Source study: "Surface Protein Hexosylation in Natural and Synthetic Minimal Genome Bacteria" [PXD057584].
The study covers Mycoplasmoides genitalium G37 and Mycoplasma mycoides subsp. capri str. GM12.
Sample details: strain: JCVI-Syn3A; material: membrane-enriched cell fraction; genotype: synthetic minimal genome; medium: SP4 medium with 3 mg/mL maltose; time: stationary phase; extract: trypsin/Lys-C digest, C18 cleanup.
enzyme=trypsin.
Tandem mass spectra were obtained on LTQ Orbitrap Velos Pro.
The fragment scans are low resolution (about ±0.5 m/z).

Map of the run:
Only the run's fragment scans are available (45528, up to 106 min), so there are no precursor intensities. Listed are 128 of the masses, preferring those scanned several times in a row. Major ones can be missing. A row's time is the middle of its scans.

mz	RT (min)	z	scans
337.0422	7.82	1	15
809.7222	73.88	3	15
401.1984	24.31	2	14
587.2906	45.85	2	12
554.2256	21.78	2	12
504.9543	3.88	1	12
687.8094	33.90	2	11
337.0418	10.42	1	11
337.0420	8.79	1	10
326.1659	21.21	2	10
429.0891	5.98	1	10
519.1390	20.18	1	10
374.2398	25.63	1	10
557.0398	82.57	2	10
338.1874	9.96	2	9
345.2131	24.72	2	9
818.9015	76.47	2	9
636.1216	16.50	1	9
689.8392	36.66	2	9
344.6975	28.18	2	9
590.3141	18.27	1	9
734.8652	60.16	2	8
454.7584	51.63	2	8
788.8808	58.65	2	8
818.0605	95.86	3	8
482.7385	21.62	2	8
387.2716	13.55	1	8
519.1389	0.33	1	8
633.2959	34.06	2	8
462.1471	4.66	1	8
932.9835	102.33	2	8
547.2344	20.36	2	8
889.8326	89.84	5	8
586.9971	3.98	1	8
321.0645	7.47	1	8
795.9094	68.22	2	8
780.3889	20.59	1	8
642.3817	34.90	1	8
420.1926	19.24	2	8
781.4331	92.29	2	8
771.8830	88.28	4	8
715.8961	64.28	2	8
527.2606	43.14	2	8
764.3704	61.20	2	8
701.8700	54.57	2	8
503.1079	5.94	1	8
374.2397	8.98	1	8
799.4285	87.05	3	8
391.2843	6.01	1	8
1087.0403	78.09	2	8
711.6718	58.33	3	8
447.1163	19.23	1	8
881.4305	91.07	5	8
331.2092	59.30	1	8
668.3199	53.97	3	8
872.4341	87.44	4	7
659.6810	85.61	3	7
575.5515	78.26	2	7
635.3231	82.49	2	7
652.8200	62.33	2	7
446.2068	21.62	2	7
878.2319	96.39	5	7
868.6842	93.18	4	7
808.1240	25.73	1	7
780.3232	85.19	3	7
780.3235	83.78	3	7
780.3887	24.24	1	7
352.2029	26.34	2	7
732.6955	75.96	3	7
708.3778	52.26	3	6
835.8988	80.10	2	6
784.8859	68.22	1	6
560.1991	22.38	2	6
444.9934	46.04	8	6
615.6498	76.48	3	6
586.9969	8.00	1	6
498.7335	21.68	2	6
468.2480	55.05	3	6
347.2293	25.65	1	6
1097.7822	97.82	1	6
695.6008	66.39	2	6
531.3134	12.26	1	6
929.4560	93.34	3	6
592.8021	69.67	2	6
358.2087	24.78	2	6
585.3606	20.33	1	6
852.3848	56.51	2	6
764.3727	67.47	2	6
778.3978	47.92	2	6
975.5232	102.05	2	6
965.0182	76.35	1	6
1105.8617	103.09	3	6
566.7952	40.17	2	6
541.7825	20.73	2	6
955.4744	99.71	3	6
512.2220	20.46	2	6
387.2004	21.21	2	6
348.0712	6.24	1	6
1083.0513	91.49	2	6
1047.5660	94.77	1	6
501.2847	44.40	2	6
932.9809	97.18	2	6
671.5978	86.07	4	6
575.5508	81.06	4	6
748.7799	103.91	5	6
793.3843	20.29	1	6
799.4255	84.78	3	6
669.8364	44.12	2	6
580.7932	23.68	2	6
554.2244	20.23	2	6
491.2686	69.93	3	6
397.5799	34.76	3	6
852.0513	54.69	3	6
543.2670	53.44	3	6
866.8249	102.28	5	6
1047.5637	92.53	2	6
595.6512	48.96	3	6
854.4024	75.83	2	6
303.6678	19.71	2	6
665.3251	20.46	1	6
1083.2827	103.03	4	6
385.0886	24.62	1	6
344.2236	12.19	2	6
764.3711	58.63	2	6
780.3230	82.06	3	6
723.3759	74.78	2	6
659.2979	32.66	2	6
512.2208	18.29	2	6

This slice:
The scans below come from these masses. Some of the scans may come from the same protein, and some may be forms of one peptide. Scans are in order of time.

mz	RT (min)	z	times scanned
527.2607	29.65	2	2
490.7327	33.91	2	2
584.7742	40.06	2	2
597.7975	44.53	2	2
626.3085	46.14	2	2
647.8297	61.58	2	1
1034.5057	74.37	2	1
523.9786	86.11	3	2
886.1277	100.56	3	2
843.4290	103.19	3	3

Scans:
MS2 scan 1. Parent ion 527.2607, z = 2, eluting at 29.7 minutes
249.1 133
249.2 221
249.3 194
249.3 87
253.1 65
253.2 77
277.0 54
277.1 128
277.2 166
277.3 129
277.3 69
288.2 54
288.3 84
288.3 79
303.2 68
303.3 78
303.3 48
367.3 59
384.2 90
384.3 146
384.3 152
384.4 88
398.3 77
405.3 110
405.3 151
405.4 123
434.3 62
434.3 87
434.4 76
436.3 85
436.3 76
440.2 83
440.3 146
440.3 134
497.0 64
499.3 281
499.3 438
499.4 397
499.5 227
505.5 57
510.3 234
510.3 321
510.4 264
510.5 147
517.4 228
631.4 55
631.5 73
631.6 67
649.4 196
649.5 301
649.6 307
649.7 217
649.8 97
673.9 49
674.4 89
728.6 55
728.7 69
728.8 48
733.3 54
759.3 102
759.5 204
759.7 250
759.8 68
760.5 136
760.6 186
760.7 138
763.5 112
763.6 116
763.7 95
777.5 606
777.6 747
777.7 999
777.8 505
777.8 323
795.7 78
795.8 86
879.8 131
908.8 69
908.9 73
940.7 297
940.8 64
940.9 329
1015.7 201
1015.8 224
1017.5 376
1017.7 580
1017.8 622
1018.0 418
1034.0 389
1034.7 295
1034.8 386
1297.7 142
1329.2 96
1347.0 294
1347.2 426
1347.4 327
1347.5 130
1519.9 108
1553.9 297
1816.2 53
Interpretation: IYQNTMQR
Posterior probability: 0.85
Other candidates: -
Source protein: Pyruvate dehydrogenase E1 component subunit alpha (pdhA, A0AAE2EIG2, Mycoplasma mycoides)
Interpreted peaks:
| m/z | ion |
|---|---|
| 777.7 | y6 |
| 940.9 | y7 |
| 649.6 | y5 |
| 759.7 | y6-H2O |
| 517.4 | y4-H2O |
| 249.3 | a2 |
| 277.2 | b2 |
| 405.3 | b3 |
| 879.8 | b7 |
| 434.3 | y3 |
| 303.3 | y2 |
| 631.5 | y5-H2O |

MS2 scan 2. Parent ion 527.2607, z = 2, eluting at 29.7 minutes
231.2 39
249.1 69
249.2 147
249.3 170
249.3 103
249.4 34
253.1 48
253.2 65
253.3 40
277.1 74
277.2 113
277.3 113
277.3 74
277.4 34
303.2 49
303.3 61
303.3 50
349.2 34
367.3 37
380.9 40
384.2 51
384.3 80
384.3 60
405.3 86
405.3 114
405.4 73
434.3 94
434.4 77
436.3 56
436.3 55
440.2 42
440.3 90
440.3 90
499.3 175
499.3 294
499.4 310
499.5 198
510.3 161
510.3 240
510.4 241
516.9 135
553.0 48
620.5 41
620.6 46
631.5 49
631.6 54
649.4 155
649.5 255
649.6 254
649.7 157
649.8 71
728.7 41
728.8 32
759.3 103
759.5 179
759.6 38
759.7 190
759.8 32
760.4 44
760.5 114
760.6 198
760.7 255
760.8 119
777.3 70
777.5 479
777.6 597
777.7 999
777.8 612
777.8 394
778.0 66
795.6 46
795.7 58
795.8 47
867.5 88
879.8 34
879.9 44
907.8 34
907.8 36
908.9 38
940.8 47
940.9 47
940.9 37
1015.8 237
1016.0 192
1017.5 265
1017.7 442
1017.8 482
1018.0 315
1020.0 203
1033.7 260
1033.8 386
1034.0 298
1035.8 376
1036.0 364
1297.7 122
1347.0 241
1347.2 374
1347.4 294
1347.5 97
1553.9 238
The same precursor as scan 1 and at about the same time. Recurring here: scan 1's b2, b3, b7, y2, y3, y5, y6 and y7.
Interpretation: IYQNTMQR
Posterior probability: 0.70
Other candidates: -
Source protein: Pyruvate dehydrogenase E1 component subunit alpha (pdhA, A0AAE2EIG2, Mycoplasma mycoides), if the peptide is right
Interpreted peaks:
| m/z | ion |
|---|---|
| 777.7 | y6 |
| 649.5 | y5 |
| 760.7 | y6-NH3 |
| 759.7 | y6-H2O |
| 249.3 | a2 |
| 405.3 | b3 |
| 277.3 | b2 |
| 434.3 | y3 |
| 303.3 | y2 |
| 631.6 | y5-H2O |
| 940.8 | y7 |
| 620.6 | b5 |
| 879.9 | b7 |

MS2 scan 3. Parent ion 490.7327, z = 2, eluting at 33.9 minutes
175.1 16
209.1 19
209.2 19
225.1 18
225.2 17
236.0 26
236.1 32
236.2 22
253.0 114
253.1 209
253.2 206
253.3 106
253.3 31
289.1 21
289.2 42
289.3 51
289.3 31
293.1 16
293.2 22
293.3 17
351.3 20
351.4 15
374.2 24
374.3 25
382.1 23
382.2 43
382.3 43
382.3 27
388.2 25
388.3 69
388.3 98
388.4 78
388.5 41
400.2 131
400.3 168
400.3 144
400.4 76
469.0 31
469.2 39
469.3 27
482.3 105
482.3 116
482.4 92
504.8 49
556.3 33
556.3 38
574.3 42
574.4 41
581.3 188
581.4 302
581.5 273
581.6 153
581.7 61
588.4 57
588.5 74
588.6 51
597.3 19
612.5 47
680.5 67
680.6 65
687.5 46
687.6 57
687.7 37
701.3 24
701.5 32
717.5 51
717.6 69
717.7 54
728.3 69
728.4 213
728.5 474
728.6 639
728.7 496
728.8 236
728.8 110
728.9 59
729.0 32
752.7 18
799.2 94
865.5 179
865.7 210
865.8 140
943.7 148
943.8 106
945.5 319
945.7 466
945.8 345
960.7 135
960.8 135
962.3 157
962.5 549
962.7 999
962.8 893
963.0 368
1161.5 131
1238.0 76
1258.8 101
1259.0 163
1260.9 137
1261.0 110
Interpretation: DHFVSGYR
Posterior probability: 0.75
Other candidates: -
Source protein: Pyruvate dehydrogenase E1 component subunit alpha (pdhA, A0AAE2EIG2, Mycoplasma mycoides), if the peptide is right
Interpreted peaks:
| m/z | ion |
|---|---|
| 728.6 | y6 |
| 581.4 | y5 |
| 865.7 | y7 |
| 253.1 | b2 |
| 400.3 | b3 |
| 482.3 | y4 |
| 382.3 | b3-H2O |
| 225.2 | a2 |

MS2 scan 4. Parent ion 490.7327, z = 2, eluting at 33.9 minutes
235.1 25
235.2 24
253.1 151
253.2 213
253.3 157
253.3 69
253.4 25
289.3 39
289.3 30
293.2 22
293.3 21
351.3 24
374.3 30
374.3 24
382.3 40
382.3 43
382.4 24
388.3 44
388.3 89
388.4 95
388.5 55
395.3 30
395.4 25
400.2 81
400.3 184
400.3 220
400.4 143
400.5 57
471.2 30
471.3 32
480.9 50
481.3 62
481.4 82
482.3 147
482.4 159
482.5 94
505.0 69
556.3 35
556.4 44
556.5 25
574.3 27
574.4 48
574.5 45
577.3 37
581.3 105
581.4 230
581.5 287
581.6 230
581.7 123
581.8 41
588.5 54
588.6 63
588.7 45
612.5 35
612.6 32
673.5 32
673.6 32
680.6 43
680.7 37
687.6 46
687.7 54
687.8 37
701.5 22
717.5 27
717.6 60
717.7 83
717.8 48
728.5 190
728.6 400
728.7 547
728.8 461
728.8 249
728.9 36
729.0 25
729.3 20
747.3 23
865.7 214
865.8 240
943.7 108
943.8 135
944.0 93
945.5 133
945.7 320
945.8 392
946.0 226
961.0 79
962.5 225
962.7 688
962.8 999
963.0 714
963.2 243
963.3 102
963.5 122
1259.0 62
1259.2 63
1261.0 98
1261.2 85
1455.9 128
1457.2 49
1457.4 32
Interpretation: DHFVSGYR
Posterior probability: 0.60
Other candidates: -
Source protein: Pyruvate dehydrogenase E1 component subunit alpha (pdhA, A0AAE2EIG2, Mycoplasma mycoides), if the peptide is right
Interpreted peaks:
| m/z | ion |
|---|---|
| 728.7 | y6 |
| 581.5 | y5 |
| 865.8 | y7 |
| 400.3 | b3 |
| 253.2 | b2 |
| 482.4 | y4 |
| 481.4 | b4-H2O |
| 382.3 | b3-H2O |
| 395.3 | y3 |
| 235.2 | b2-H2O |

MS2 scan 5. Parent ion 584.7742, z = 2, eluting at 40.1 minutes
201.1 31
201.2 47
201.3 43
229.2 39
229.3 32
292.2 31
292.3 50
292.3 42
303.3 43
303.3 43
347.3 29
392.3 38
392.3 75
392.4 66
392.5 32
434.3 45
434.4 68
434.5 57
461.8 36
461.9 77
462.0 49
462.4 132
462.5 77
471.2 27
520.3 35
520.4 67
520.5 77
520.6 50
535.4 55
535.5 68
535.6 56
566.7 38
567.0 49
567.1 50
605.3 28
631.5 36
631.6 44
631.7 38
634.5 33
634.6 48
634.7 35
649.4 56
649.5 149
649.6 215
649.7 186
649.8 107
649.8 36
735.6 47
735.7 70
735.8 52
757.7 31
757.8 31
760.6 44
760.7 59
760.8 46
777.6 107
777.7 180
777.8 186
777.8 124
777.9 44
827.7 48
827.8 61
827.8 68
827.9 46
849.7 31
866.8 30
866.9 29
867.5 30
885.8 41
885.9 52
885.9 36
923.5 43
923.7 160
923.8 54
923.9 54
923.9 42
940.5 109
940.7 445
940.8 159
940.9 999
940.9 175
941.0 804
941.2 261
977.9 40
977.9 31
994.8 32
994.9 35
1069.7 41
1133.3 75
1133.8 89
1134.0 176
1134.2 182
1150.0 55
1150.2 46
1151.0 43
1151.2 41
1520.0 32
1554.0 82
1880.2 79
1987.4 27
Against scan 1, this peptide measures about 115.03 Da heavier. The peaks in common include scan 1's y2, y3, y5, y6 and y7. Shifted by that mass: scan 1's b2 to 392.3 (b3 here), b3 to 520.5 (b4 here), b7 to 994.9 (b8 here).
Interpretation: DIYQNTMQR
Posterior probability: 0.90
Other candidates: -
Source protein: Pyruvate dehydrogenase E1 component subunit alpha (pdhA, A0AAE2EIG2, Mycoplasma mycoides)
Interpreted peaks:
| m/z | ion |
|---|---|
| 940.9 | y7 |
| 649.6 | y5 |
| 777.8 | y6 |
| 923.7 | y7-NH3 |
| 520.5 | b4 |
| 392.3 | b3 |
| 735.7 | b6 |
| 535.5 | y4 |
| 434.4 | y3 |
| 760.7 | y6-NH3 |
| 634.6 | b5 |
| 631.6 | y5-H2O |
| 303.3 | y2 |
| 994.9 | b8 |
| 849.7 | b7-NH3 |
| 866.8 | b7 |
| 471.2 | y7(2+) |

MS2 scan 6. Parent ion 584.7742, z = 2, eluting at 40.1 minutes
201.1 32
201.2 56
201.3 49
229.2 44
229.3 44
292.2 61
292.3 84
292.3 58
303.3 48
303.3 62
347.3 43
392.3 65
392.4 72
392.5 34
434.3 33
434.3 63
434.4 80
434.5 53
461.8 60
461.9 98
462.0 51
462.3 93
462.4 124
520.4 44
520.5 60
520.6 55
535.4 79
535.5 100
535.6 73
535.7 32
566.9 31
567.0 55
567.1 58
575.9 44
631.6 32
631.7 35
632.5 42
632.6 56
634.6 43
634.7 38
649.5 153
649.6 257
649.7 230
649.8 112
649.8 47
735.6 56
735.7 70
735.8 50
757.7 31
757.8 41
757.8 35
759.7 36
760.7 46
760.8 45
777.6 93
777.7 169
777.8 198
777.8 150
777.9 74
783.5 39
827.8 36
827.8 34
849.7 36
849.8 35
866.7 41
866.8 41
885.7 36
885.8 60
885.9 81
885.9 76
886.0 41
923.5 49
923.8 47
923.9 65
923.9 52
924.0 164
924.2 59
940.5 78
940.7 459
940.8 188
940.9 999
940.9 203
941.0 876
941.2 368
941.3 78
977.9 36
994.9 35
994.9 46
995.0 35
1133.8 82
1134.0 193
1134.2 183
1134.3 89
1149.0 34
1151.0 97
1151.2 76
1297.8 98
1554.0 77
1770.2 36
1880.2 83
Same precursor as scan 5 and at about the same time. Shared peaks include that scan's b7, b8, y2, y3, y4, y5, y6 and y7.
Interpretation: DIYQNTMQR
Posterior probability: 0.90
Other candidates: -
Source protein: Pyruvate dehydrogenase E1 component subunit alpha (pdhA, A0AAE2EIG2, Mycoplasma mycoides)
Interpreted peaks:
| m/z | ion |
|---|---|
| 940.9 | y7 |
| 649.6 | y5 |
| 777.8 | y6 |
| 535.5 | y4 |
| 461.9 | y7-H2O(2+) |
| 434.4 | y3 |
| 392.4 | b3 |
| 735.7 | b6 |
| 923.9 | y7-NH3 |
| 303.3 | y2 |
| 520.5 | b4 |
| 632.6 | y5-NH3 |
| 760.7 | y6-NH3 |
| 229.3 | b2 |
| 634.6 | b5 |
| 866.7 | b7 |
| 759.7 | y6-H2O |
| 849.7 | b7-NH3 |
| 631.7 | y5-H2O |
| 994.9 | b8 |

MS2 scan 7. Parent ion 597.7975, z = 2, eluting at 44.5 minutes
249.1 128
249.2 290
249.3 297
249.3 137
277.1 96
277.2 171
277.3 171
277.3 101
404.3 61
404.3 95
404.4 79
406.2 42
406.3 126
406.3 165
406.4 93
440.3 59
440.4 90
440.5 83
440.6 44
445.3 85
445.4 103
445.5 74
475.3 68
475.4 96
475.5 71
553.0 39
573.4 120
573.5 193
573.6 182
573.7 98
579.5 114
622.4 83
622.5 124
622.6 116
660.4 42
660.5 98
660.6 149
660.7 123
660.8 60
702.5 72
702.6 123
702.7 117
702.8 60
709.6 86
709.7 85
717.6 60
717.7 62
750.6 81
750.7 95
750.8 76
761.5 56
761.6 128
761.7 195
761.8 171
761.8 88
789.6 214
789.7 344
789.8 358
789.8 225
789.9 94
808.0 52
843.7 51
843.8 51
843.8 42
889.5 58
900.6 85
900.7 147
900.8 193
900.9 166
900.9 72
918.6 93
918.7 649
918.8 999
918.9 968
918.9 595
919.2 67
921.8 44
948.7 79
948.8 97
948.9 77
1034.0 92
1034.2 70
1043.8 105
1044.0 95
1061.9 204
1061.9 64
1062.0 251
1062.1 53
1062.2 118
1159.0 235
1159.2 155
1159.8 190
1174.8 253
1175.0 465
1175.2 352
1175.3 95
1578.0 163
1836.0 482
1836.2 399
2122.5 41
Interpretation: YIESEKPTLD
Posterior probability: 0.90
Other candidates: -
Source protein: Prolipoprotein (TS59_0547, A0AAE2JTH7, Mycoplasma mycoides)
Interpreted peaks:
| m/z | ion |
|---|---|
| 918.8 | y8 |
| 789.8 | y7 |
| 249.3 | a2 |
| 1062.0 | b9 |
| 573.5 | y5 |
| 900.8 | y8-H2O |
| 277.3 | b2 |
| 406.3 | b3 |
| 622.5 | b5 |
| 702.6 | y6 |
| 1043.8 | b9-H2O |
| 445.4 | y4 |
| 948.8 | b8 |
| 475.4 | b4-H2O |
| 750.7 | b6 |

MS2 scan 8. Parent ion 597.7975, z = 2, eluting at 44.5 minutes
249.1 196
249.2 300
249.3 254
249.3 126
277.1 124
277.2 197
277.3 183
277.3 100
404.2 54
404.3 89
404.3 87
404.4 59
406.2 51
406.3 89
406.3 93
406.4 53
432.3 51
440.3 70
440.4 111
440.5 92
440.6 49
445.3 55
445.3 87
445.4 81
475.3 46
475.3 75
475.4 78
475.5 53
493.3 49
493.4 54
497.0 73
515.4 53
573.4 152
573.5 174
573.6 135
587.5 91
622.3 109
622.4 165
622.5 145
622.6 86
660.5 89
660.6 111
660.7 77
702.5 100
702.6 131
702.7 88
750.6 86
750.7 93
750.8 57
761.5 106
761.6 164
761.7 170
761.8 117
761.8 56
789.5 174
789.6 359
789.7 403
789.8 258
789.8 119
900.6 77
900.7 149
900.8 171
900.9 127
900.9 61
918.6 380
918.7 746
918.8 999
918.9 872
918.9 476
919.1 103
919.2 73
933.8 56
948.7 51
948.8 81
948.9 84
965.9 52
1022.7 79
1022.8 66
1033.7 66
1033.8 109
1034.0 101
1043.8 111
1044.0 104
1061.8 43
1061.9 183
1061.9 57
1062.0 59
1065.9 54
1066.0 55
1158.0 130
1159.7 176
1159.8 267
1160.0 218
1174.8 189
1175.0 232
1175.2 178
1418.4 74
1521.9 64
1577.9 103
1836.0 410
The same precursor as scan 7 and at about the same time. Shared peaks include that scan's b6, b8, b9, y4, y5, y6, y7 and y8.
Interpretation: YIESEKPTLD
Posterior probability: 0.90
Other candidates: -
Source protein: Prolipoprotein (TS59_0547, A0AAE2JTH7, Mycoplasma mycoides)
Interpreted peaks:
| m/z | ion |
|---|---|
| 918.8 | y8 |
| 789.7 | y7 |
| 249.2 | a2 |
| 277.2 | b2 |
| 1061.9 | b9 |
| 573.5 | y5 |
| 622.4 | b5 |
| 900.7 | y8-H2O |
| 702.6 | y6 |
| 1043.8 | b9-H2O |
| 750.7 | b6 |
| 406.3 | b3 |
| 445.3 | y4 |
| 948.9 | b8 |
| 475.4 | b4-H2O |
| 493.4 | b4 |

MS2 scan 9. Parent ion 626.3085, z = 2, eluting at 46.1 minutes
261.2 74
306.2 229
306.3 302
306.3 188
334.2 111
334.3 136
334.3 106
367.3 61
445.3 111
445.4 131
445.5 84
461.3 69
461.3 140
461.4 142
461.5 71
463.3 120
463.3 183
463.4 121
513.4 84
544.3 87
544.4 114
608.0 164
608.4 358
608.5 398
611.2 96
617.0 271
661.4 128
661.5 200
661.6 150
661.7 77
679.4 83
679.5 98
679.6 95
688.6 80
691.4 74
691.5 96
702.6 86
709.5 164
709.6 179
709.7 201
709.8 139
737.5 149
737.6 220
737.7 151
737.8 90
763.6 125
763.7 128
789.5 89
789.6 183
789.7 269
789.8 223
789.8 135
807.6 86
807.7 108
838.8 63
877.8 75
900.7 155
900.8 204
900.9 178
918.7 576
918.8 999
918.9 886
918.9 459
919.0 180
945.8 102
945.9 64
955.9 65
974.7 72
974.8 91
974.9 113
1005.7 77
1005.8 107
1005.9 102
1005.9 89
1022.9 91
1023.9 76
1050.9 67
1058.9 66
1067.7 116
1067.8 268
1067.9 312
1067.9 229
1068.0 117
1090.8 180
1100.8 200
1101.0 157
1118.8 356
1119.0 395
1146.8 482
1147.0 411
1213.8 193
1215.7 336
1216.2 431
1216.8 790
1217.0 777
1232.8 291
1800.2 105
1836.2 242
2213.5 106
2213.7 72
Interpretation: (+57.02)-YIESEKPTLD
Posterior probability: 0.35
Other candidates: -
Source protein: Prolipoprotein (TS59_0547, A0AAE2JTH7, Mycoplasma mycoides), if the peptide is right
Interpreted peaks:
| m/z | ion |
|---|---|
| 918.8 | y8 |
| 1119.0 | b9 |
| 306.3 | a2 |
| 789.7 | y7 |
| 900.8 | y8-H2O |
| 1100.8 | b9-H2O |
| 661.5 | b5-H2O |
| 463.3 | b3 |
| 1090.8 | a9 |
| 334.3 | b2 |
| 445.3 | y4 or b3-H2O |
| 807.7 | b6 |
| 1005.8 | b8 |
| 679.5 | b5 |
| 702.6 | y6 |

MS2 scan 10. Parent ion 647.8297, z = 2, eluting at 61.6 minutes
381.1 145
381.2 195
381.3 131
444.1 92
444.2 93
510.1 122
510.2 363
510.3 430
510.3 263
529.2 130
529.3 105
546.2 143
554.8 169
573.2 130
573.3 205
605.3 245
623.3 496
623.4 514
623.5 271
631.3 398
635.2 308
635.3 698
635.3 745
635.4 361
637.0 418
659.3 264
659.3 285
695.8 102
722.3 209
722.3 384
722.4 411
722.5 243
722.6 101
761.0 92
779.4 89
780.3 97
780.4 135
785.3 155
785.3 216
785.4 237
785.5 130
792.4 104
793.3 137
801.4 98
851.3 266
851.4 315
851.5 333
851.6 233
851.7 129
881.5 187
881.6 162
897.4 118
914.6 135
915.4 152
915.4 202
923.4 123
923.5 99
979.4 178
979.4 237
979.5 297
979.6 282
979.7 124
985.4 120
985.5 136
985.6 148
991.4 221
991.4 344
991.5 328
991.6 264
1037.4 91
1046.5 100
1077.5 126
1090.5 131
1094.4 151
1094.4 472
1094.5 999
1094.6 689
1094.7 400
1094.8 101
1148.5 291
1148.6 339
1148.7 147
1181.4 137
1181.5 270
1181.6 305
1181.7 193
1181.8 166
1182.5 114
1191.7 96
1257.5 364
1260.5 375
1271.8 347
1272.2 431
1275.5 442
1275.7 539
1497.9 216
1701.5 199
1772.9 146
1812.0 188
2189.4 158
Interpretation: ISDQEVLEAYK
Posterior probability: 0.99
Other candidates: -
Source protein: Pyruvate dehydrogenase E1 component subunit alpha (pdhA, A0AAE2EIG2, Mycoplasma mycoides)
Interpreted peaks:
| m/z | ion |
|---|---|
| 1094.5 | y9 |
| 623.4 | y5 |
| 510.3 | y4 |
| 722.4 | y6 |
| 1148.6 | b10 |
| 851.5 | y7 |
| 1181.6 | y10 |
| 979.5 | y8 |
| 605.3 | y5-H2O |
| 785.4 | b7 |
| 573.3 | b5 |
| 381.2 | y3 |
| 985.6 | b9 |
| 914.6 | b8 |
| 1077.5 | y9-NH3 |
| 897.4 | b8-NH3 |
| 444.2 | b4 |

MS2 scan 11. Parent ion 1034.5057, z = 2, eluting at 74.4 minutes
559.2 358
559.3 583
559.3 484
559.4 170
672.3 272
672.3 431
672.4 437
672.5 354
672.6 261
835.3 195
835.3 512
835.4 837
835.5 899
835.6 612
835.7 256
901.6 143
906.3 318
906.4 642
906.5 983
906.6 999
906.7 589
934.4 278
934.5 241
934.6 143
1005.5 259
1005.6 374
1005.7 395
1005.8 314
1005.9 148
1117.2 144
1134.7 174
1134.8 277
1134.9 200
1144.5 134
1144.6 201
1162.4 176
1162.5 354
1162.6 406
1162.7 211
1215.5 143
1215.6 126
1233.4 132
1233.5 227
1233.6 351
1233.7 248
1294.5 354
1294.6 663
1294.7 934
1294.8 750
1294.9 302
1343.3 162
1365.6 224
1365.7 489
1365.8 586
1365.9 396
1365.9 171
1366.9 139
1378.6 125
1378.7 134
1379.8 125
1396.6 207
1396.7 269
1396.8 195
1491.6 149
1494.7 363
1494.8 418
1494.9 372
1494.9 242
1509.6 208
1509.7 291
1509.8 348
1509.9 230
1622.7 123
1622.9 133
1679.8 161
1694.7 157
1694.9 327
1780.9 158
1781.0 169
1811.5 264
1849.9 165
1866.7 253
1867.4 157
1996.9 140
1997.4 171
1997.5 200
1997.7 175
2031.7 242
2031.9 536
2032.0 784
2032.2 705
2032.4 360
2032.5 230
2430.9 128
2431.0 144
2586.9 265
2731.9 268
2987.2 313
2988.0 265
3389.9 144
Interpretation: LSSTGQEAC(+57.02)EVAYINALNK
Posterior probability: 0.99
Other candidates: -
Source protein: Pyruvate dehydrogenase E1 component subunit alpha (pdhA, A0AAE2EIG2, Mycoplasma mycoides)
Interpreted peaks:
| m/z | ion |
|---|---|
| 906.6 | y8 |
| 1294.7 | y11 |
| 835.5 | y7 |
| 1365.8 | y12 |
| 559.3 | y5 |
| 672.4 | y6 |
| 1494.8 | y13 |
| 1162.6 | b11 |
| 1005.7 | y9 |
| 1233.6 | b12 |
| 1509.8 | b14 |
| 1694.9 | b16 |
| 934.4 | b9 |
| 1134.8 | y10 |
| 1396.7 | b13 |
| 1144.6 | b11-H2O |
| 1781.0 | y16 |
| 1849.9 | y17-H2O |
| 1679.8 | y15 |
| 1491.6 | b14-H2O |
| 1215.5 | b12-H2O |
| 1378.7 | b13-H2O |
| 1622.9 | y14 |
| 1379.8 | b13-H2O 13C |

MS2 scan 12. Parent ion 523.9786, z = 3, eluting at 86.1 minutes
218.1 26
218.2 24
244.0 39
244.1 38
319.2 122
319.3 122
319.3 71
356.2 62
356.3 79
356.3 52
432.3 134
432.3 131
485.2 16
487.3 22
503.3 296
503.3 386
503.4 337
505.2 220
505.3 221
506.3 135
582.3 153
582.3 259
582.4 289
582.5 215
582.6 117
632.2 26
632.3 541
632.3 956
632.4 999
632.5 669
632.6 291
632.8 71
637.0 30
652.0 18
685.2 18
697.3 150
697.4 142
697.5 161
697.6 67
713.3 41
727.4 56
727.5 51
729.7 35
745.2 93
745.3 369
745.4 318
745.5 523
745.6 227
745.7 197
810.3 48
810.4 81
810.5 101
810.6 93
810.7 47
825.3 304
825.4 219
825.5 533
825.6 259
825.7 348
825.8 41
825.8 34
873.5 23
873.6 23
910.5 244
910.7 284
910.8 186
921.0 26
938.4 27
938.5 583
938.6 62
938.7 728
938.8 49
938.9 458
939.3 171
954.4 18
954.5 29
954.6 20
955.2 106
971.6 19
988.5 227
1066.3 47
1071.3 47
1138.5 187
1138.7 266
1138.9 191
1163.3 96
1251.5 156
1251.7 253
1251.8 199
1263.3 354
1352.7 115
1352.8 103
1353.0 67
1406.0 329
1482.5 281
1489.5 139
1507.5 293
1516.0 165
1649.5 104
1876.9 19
Interpretation: KQVLLDQLEAITAK
Posterior probability: 0.99
Other candidates: -
Source protein: Prolipoprotein (TS59_0547, A0AAE2JTH7, Mycoplasma mycoides)
Interpreted peaks:
| m/z | ion |
|---|---|
| 632.4 | y6 |
| 938.7 | b8 |
| 825.5 | b7 |
| 745.5 | y7 |
| 503.3 | y5 |
| 582.4 | b5 |
| 1138.7 | b10 |
| 1251.7 | b11 |
| 988.5 | y9 |
| 697.5 | b6 |
| 432.3 | y4 |
| 319.3 | y3 |
| 1352.7 | b12 |
| 356.3 | b3 |
| 727.4 | y7-H2O |
| 218.1 | y2 |
| 873.5 | y8 |

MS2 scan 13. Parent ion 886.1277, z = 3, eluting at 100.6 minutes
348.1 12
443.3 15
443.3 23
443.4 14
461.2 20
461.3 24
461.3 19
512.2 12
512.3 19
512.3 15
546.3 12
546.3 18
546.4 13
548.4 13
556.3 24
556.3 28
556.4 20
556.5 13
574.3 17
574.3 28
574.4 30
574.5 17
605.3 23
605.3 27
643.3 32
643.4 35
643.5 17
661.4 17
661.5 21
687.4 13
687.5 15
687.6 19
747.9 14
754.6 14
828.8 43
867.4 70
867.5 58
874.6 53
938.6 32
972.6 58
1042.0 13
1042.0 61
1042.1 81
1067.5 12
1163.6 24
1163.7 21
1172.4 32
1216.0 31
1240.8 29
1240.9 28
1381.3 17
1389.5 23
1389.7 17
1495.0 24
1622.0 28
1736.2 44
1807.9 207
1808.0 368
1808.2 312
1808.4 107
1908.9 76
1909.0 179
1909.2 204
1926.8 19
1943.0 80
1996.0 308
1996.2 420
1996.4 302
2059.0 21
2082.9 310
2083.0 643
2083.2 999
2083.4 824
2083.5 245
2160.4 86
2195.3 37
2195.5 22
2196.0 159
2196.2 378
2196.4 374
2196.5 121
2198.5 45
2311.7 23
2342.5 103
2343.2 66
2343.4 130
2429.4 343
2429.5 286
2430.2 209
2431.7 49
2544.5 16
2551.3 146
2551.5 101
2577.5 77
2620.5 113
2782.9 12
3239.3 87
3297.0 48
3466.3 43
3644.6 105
Interpretation: LLSFLSSTGQEAC(+57.02)EVAYINALNKK
Posterior probability: 0.90
Other candidates: -
Source protein: Pyruvate dehydrogenase E1 component subunit alpha (pdhA, A0AAE2EIG2, Mycoplasma mycoides)
Interpreted peaks:
| m/z | ion |
|---|---|
| 2083.2 | y19 |
| 1996.2 | y18 |
| 2196.2 | y20 |
| 1808.0 | y16 |
| 1909.2 | y17 |
| 1042.1 | y19(2+) |
| 2343.2 | y21 |
| 643.4 | b6-H2O |
| 1172.4 | y21(2+) |
| 1216.0 | y22(2+) |
| 574.4 | b5 |
| 461.3 | b4 |
| 443.3 | b4-H2O |
| 661.5 | b6 |
| 1163.7 | b11 |
| 687.6 | y6 |

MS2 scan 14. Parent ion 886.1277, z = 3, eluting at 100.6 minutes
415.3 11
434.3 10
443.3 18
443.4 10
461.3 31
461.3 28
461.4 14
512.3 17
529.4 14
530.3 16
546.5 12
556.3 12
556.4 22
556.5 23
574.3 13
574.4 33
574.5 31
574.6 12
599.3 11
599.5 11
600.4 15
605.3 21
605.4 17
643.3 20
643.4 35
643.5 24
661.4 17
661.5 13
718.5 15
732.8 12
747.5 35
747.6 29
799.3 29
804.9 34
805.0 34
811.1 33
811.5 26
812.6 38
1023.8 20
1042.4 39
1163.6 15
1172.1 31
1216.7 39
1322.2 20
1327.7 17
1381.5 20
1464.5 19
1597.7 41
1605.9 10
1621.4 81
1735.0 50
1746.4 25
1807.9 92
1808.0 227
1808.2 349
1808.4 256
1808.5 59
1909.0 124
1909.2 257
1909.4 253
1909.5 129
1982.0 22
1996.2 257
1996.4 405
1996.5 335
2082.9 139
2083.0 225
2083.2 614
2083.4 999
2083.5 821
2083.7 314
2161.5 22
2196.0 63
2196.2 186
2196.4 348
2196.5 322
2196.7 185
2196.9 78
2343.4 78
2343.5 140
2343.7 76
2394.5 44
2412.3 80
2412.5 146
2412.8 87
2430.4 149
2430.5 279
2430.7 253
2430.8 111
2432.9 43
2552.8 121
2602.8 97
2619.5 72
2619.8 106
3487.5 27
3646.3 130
The same precursor as scan 13 and at about the same time. Recurring here: that scan's b5, y16, y17, y18, y19, y19(2+), y20 and y21.
Interpretation: LLSFLSSTGQEAC(+57.02)EVAYINALNKK
Posterior probability: 0.90
Other candidates: -
Source protein: Pyruvate dehydrogenase E1 component subunit alpha (pdhA, A0AAE2EIG2, Mycoplasma mycoides)
Interpreted peaks:
| m/z | ion |
|---|---|
| 2083.4 | y19 |
| 1996.4 | y18 |
| 1808.2 | y16 |
| 2196.4 | y20 |
| 2430.5 | y22 |
| 1909.2 | y17 |
| 2412.5 | y22-H2O |
| 2343.5 | y21 |
| 1042.4 | y19(2+) |
| 643.4 | b6-H2O |
| 747.5 | y13(2+) |
| 574.4 | b5 |
| 811.1 | y22(3+) |
| 461.3 | b4 |

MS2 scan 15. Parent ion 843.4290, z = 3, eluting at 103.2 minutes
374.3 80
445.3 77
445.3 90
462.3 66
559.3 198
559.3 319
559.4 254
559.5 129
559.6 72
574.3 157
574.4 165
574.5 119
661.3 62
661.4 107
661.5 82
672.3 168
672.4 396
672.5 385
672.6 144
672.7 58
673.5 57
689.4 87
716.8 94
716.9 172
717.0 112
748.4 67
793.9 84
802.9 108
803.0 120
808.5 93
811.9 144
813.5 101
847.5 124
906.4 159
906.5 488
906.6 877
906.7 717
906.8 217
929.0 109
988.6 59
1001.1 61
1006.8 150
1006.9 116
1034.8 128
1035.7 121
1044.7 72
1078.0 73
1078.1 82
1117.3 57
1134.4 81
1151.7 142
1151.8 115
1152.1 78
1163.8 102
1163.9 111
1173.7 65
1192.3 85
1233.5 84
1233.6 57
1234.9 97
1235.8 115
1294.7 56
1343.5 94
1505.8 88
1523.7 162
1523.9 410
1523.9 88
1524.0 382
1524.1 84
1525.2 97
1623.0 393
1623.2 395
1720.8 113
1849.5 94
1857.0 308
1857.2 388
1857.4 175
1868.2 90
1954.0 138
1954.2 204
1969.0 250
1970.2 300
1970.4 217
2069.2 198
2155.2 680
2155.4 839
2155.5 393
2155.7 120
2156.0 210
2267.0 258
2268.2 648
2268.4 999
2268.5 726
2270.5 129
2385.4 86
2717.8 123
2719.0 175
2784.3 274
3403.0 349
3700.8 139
Against scan 13, this peptide measures about 128.10 Da lighter. Recurring here: scan 13's b5, b6 and b11. Shifted by that mass, divided by the ion's charge: that scan's y6 to 559.3 (y5 here), y18 to 1868.2 (y17 here), y22(2+) to 1151.7 (y21(2+) here).
Interpretation: LLSFLSSTGQEAC(+57.02)EVAYINALNK
Posterior probability: 0.99
Other candidates: -
Source protein: Pyruvate dehydrogenase E1 component subunit alpha (pdhA, A0AAE2EIG2, Mycoplasma mycoides)
Interpreted peaks:
| m/z | ion |
|---|---|
| 2268.4 | b21 |
| 2155.4 | b20 |
| 1523.9 | b14 |
| 672.4 | y6 |
| 1623.0 | y14 or b15 |
| 1857.2 | b17 |
| 559.3 | y5 |
| 1970.4 | b18 |
| 574.4 | b5 |
| 906.4 | b9 or y8 |
| 1006.8 | a10 |
| 811.9 | y14(2+) or b15(2+) |
| 1151.7 | y21(2+) |
| 1034.8 | b10 or y19(2+) |
| 847.5 | b16(2+) |
| 1163.9 | b11 |
| 929.0 | b17(2+) |
| 802.9 | b15-H2O(2+) or y14-H2O(2+) |
| 661.4 | b6 |
| 1234.9 | b12 |
| 445.3 | y4 |
| 1868.2 | y17 |
| 1505.8 | b14-H2O |
| 1078.1 | b20(2+) |
| 374.3 | y3 |
| 988.6 | y9-NH3 |
| 1294.7 | y11 |

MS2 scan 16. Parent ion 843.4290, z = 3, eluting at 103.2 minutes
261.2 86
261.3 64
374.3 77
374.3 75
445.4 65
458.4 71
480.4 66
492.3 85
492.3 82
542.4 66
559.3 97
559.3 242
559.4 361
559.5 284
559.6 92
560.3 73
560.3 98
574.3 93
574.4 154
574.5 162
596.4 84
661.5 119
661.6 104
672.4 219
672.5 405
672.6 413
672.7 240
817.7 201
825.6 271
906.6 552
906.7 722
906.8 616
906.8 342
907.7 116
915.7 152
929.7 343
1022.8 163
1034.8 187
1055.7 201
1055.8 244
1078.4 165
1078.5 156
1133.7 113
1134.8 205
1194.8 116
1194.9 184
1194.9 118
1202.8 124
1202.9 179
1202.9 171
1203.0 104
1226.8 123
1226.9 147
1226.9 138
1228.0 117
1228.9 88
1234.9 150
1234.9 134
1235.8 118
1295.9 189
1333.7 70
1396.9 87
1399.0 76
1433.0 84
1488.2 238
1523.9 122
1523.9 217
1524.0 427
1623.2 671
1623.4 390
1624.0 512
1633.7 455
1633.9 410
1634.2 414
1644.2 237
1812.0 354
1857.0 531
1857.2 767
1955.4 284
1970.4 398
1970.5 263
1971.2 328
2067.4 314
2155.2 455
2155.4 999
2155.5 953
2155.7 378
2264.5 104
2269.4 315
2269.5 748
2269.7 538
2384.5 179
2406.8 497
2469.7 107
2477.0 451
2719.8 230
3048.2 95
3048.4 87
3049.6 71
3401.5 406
The same precursor as scan 15 and at about the same time. Recurring here: that scan's b17, b18, b20, b20(2+), y3, y4, y5 and y6.
Interpretation: LLSFLSSTGQEAC(+57.02)EVAYINALNK
Posterior probability: 0.90
Other candidates: -
Source protein: Pyruvate dehydrogenase E1 component subunit alpha (pdhA, A0AAE2EIG2, Mycoplasma mycoides)
Interpreted peaks:
| m/z | ion |
|---|---|
| 2155.4 | b20 |
| 1857.2 | b17 |
| 1623.2 | y14 or b15 |
| 906.8 | y8 |
| 1524.0 | b14 |
| 672.6 | y6 |
| 1970.4 | b18 |
| 559.4 | y5 |
| 1955.4 | y18 |
| 1134.8 | y10 or b21(2+) |
| 817.7 | y7-H2O |
| 1034.8 | b10 or y19(2+) |
| 1078.4 | b20(2+) |
| 574.5 | b5 |
| 1234.9 | b12 |
| 661.5 | b6 |
| 261.2 | y2 |
| 374.3 | y3 |
| 542.4 | y5-NH3 |
| 445.4 | y4 |

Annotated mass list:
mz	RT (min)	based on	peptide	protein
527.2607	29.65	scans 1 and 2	IYQNTMQR	pdhA
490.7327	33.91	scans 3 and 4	DHFVSGYR (uncertain)	pdhA, if the peptide is right
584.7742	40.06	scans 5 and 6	DIYQNTMQR	pdhA
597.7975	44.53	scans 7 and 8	YIESEKPTLD	Prolipoprotein (A0AAE2JTH7)
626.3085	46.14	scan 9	(+57.02)-YIESEKPTLD (only a guess)	Prolipoprotein (A0AAE2JTH7), if the peptide is right
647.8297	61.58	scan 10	ISDQEVLEAYK	pdhA
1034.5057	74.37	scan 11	LSSTGQEAC(+57.02)EVAYINALNK	pdhA
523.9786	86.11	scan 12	KQVLLDQLEAITAK	Prolipoprotein (A0AAE2JTH7)
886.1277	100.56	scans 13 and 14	LLSFLSSTGQEAC(+57.02)EVAYINALNKK	pdhA
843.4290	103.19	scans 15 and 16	LLSFLSSTGQEAC(+57.02)EVAYINALNK	pdhA

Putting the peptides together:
- Scans 1, 5, 6, 10, 11, 13, 14, 15 and 16: 6 peptides of Pyruvate dehydrogenase E1 component subunit alpha (pdhA, A0AAE2EIG2, Mycoplasma mycoides). These scans cover residues 33-43, 52-60 and 64-87 of its 370 residues. Scans 2, 3 and 4 may belong here too.
- Scans 7, 8 and 12: 2 peptides of Prolipoprotein (TS59_0547, A0AAE2JTH7, Mycoplasma mycoides). These scans cover residues 661-674 and 708-717 of its 717 residues. Scan 9 may belong here too.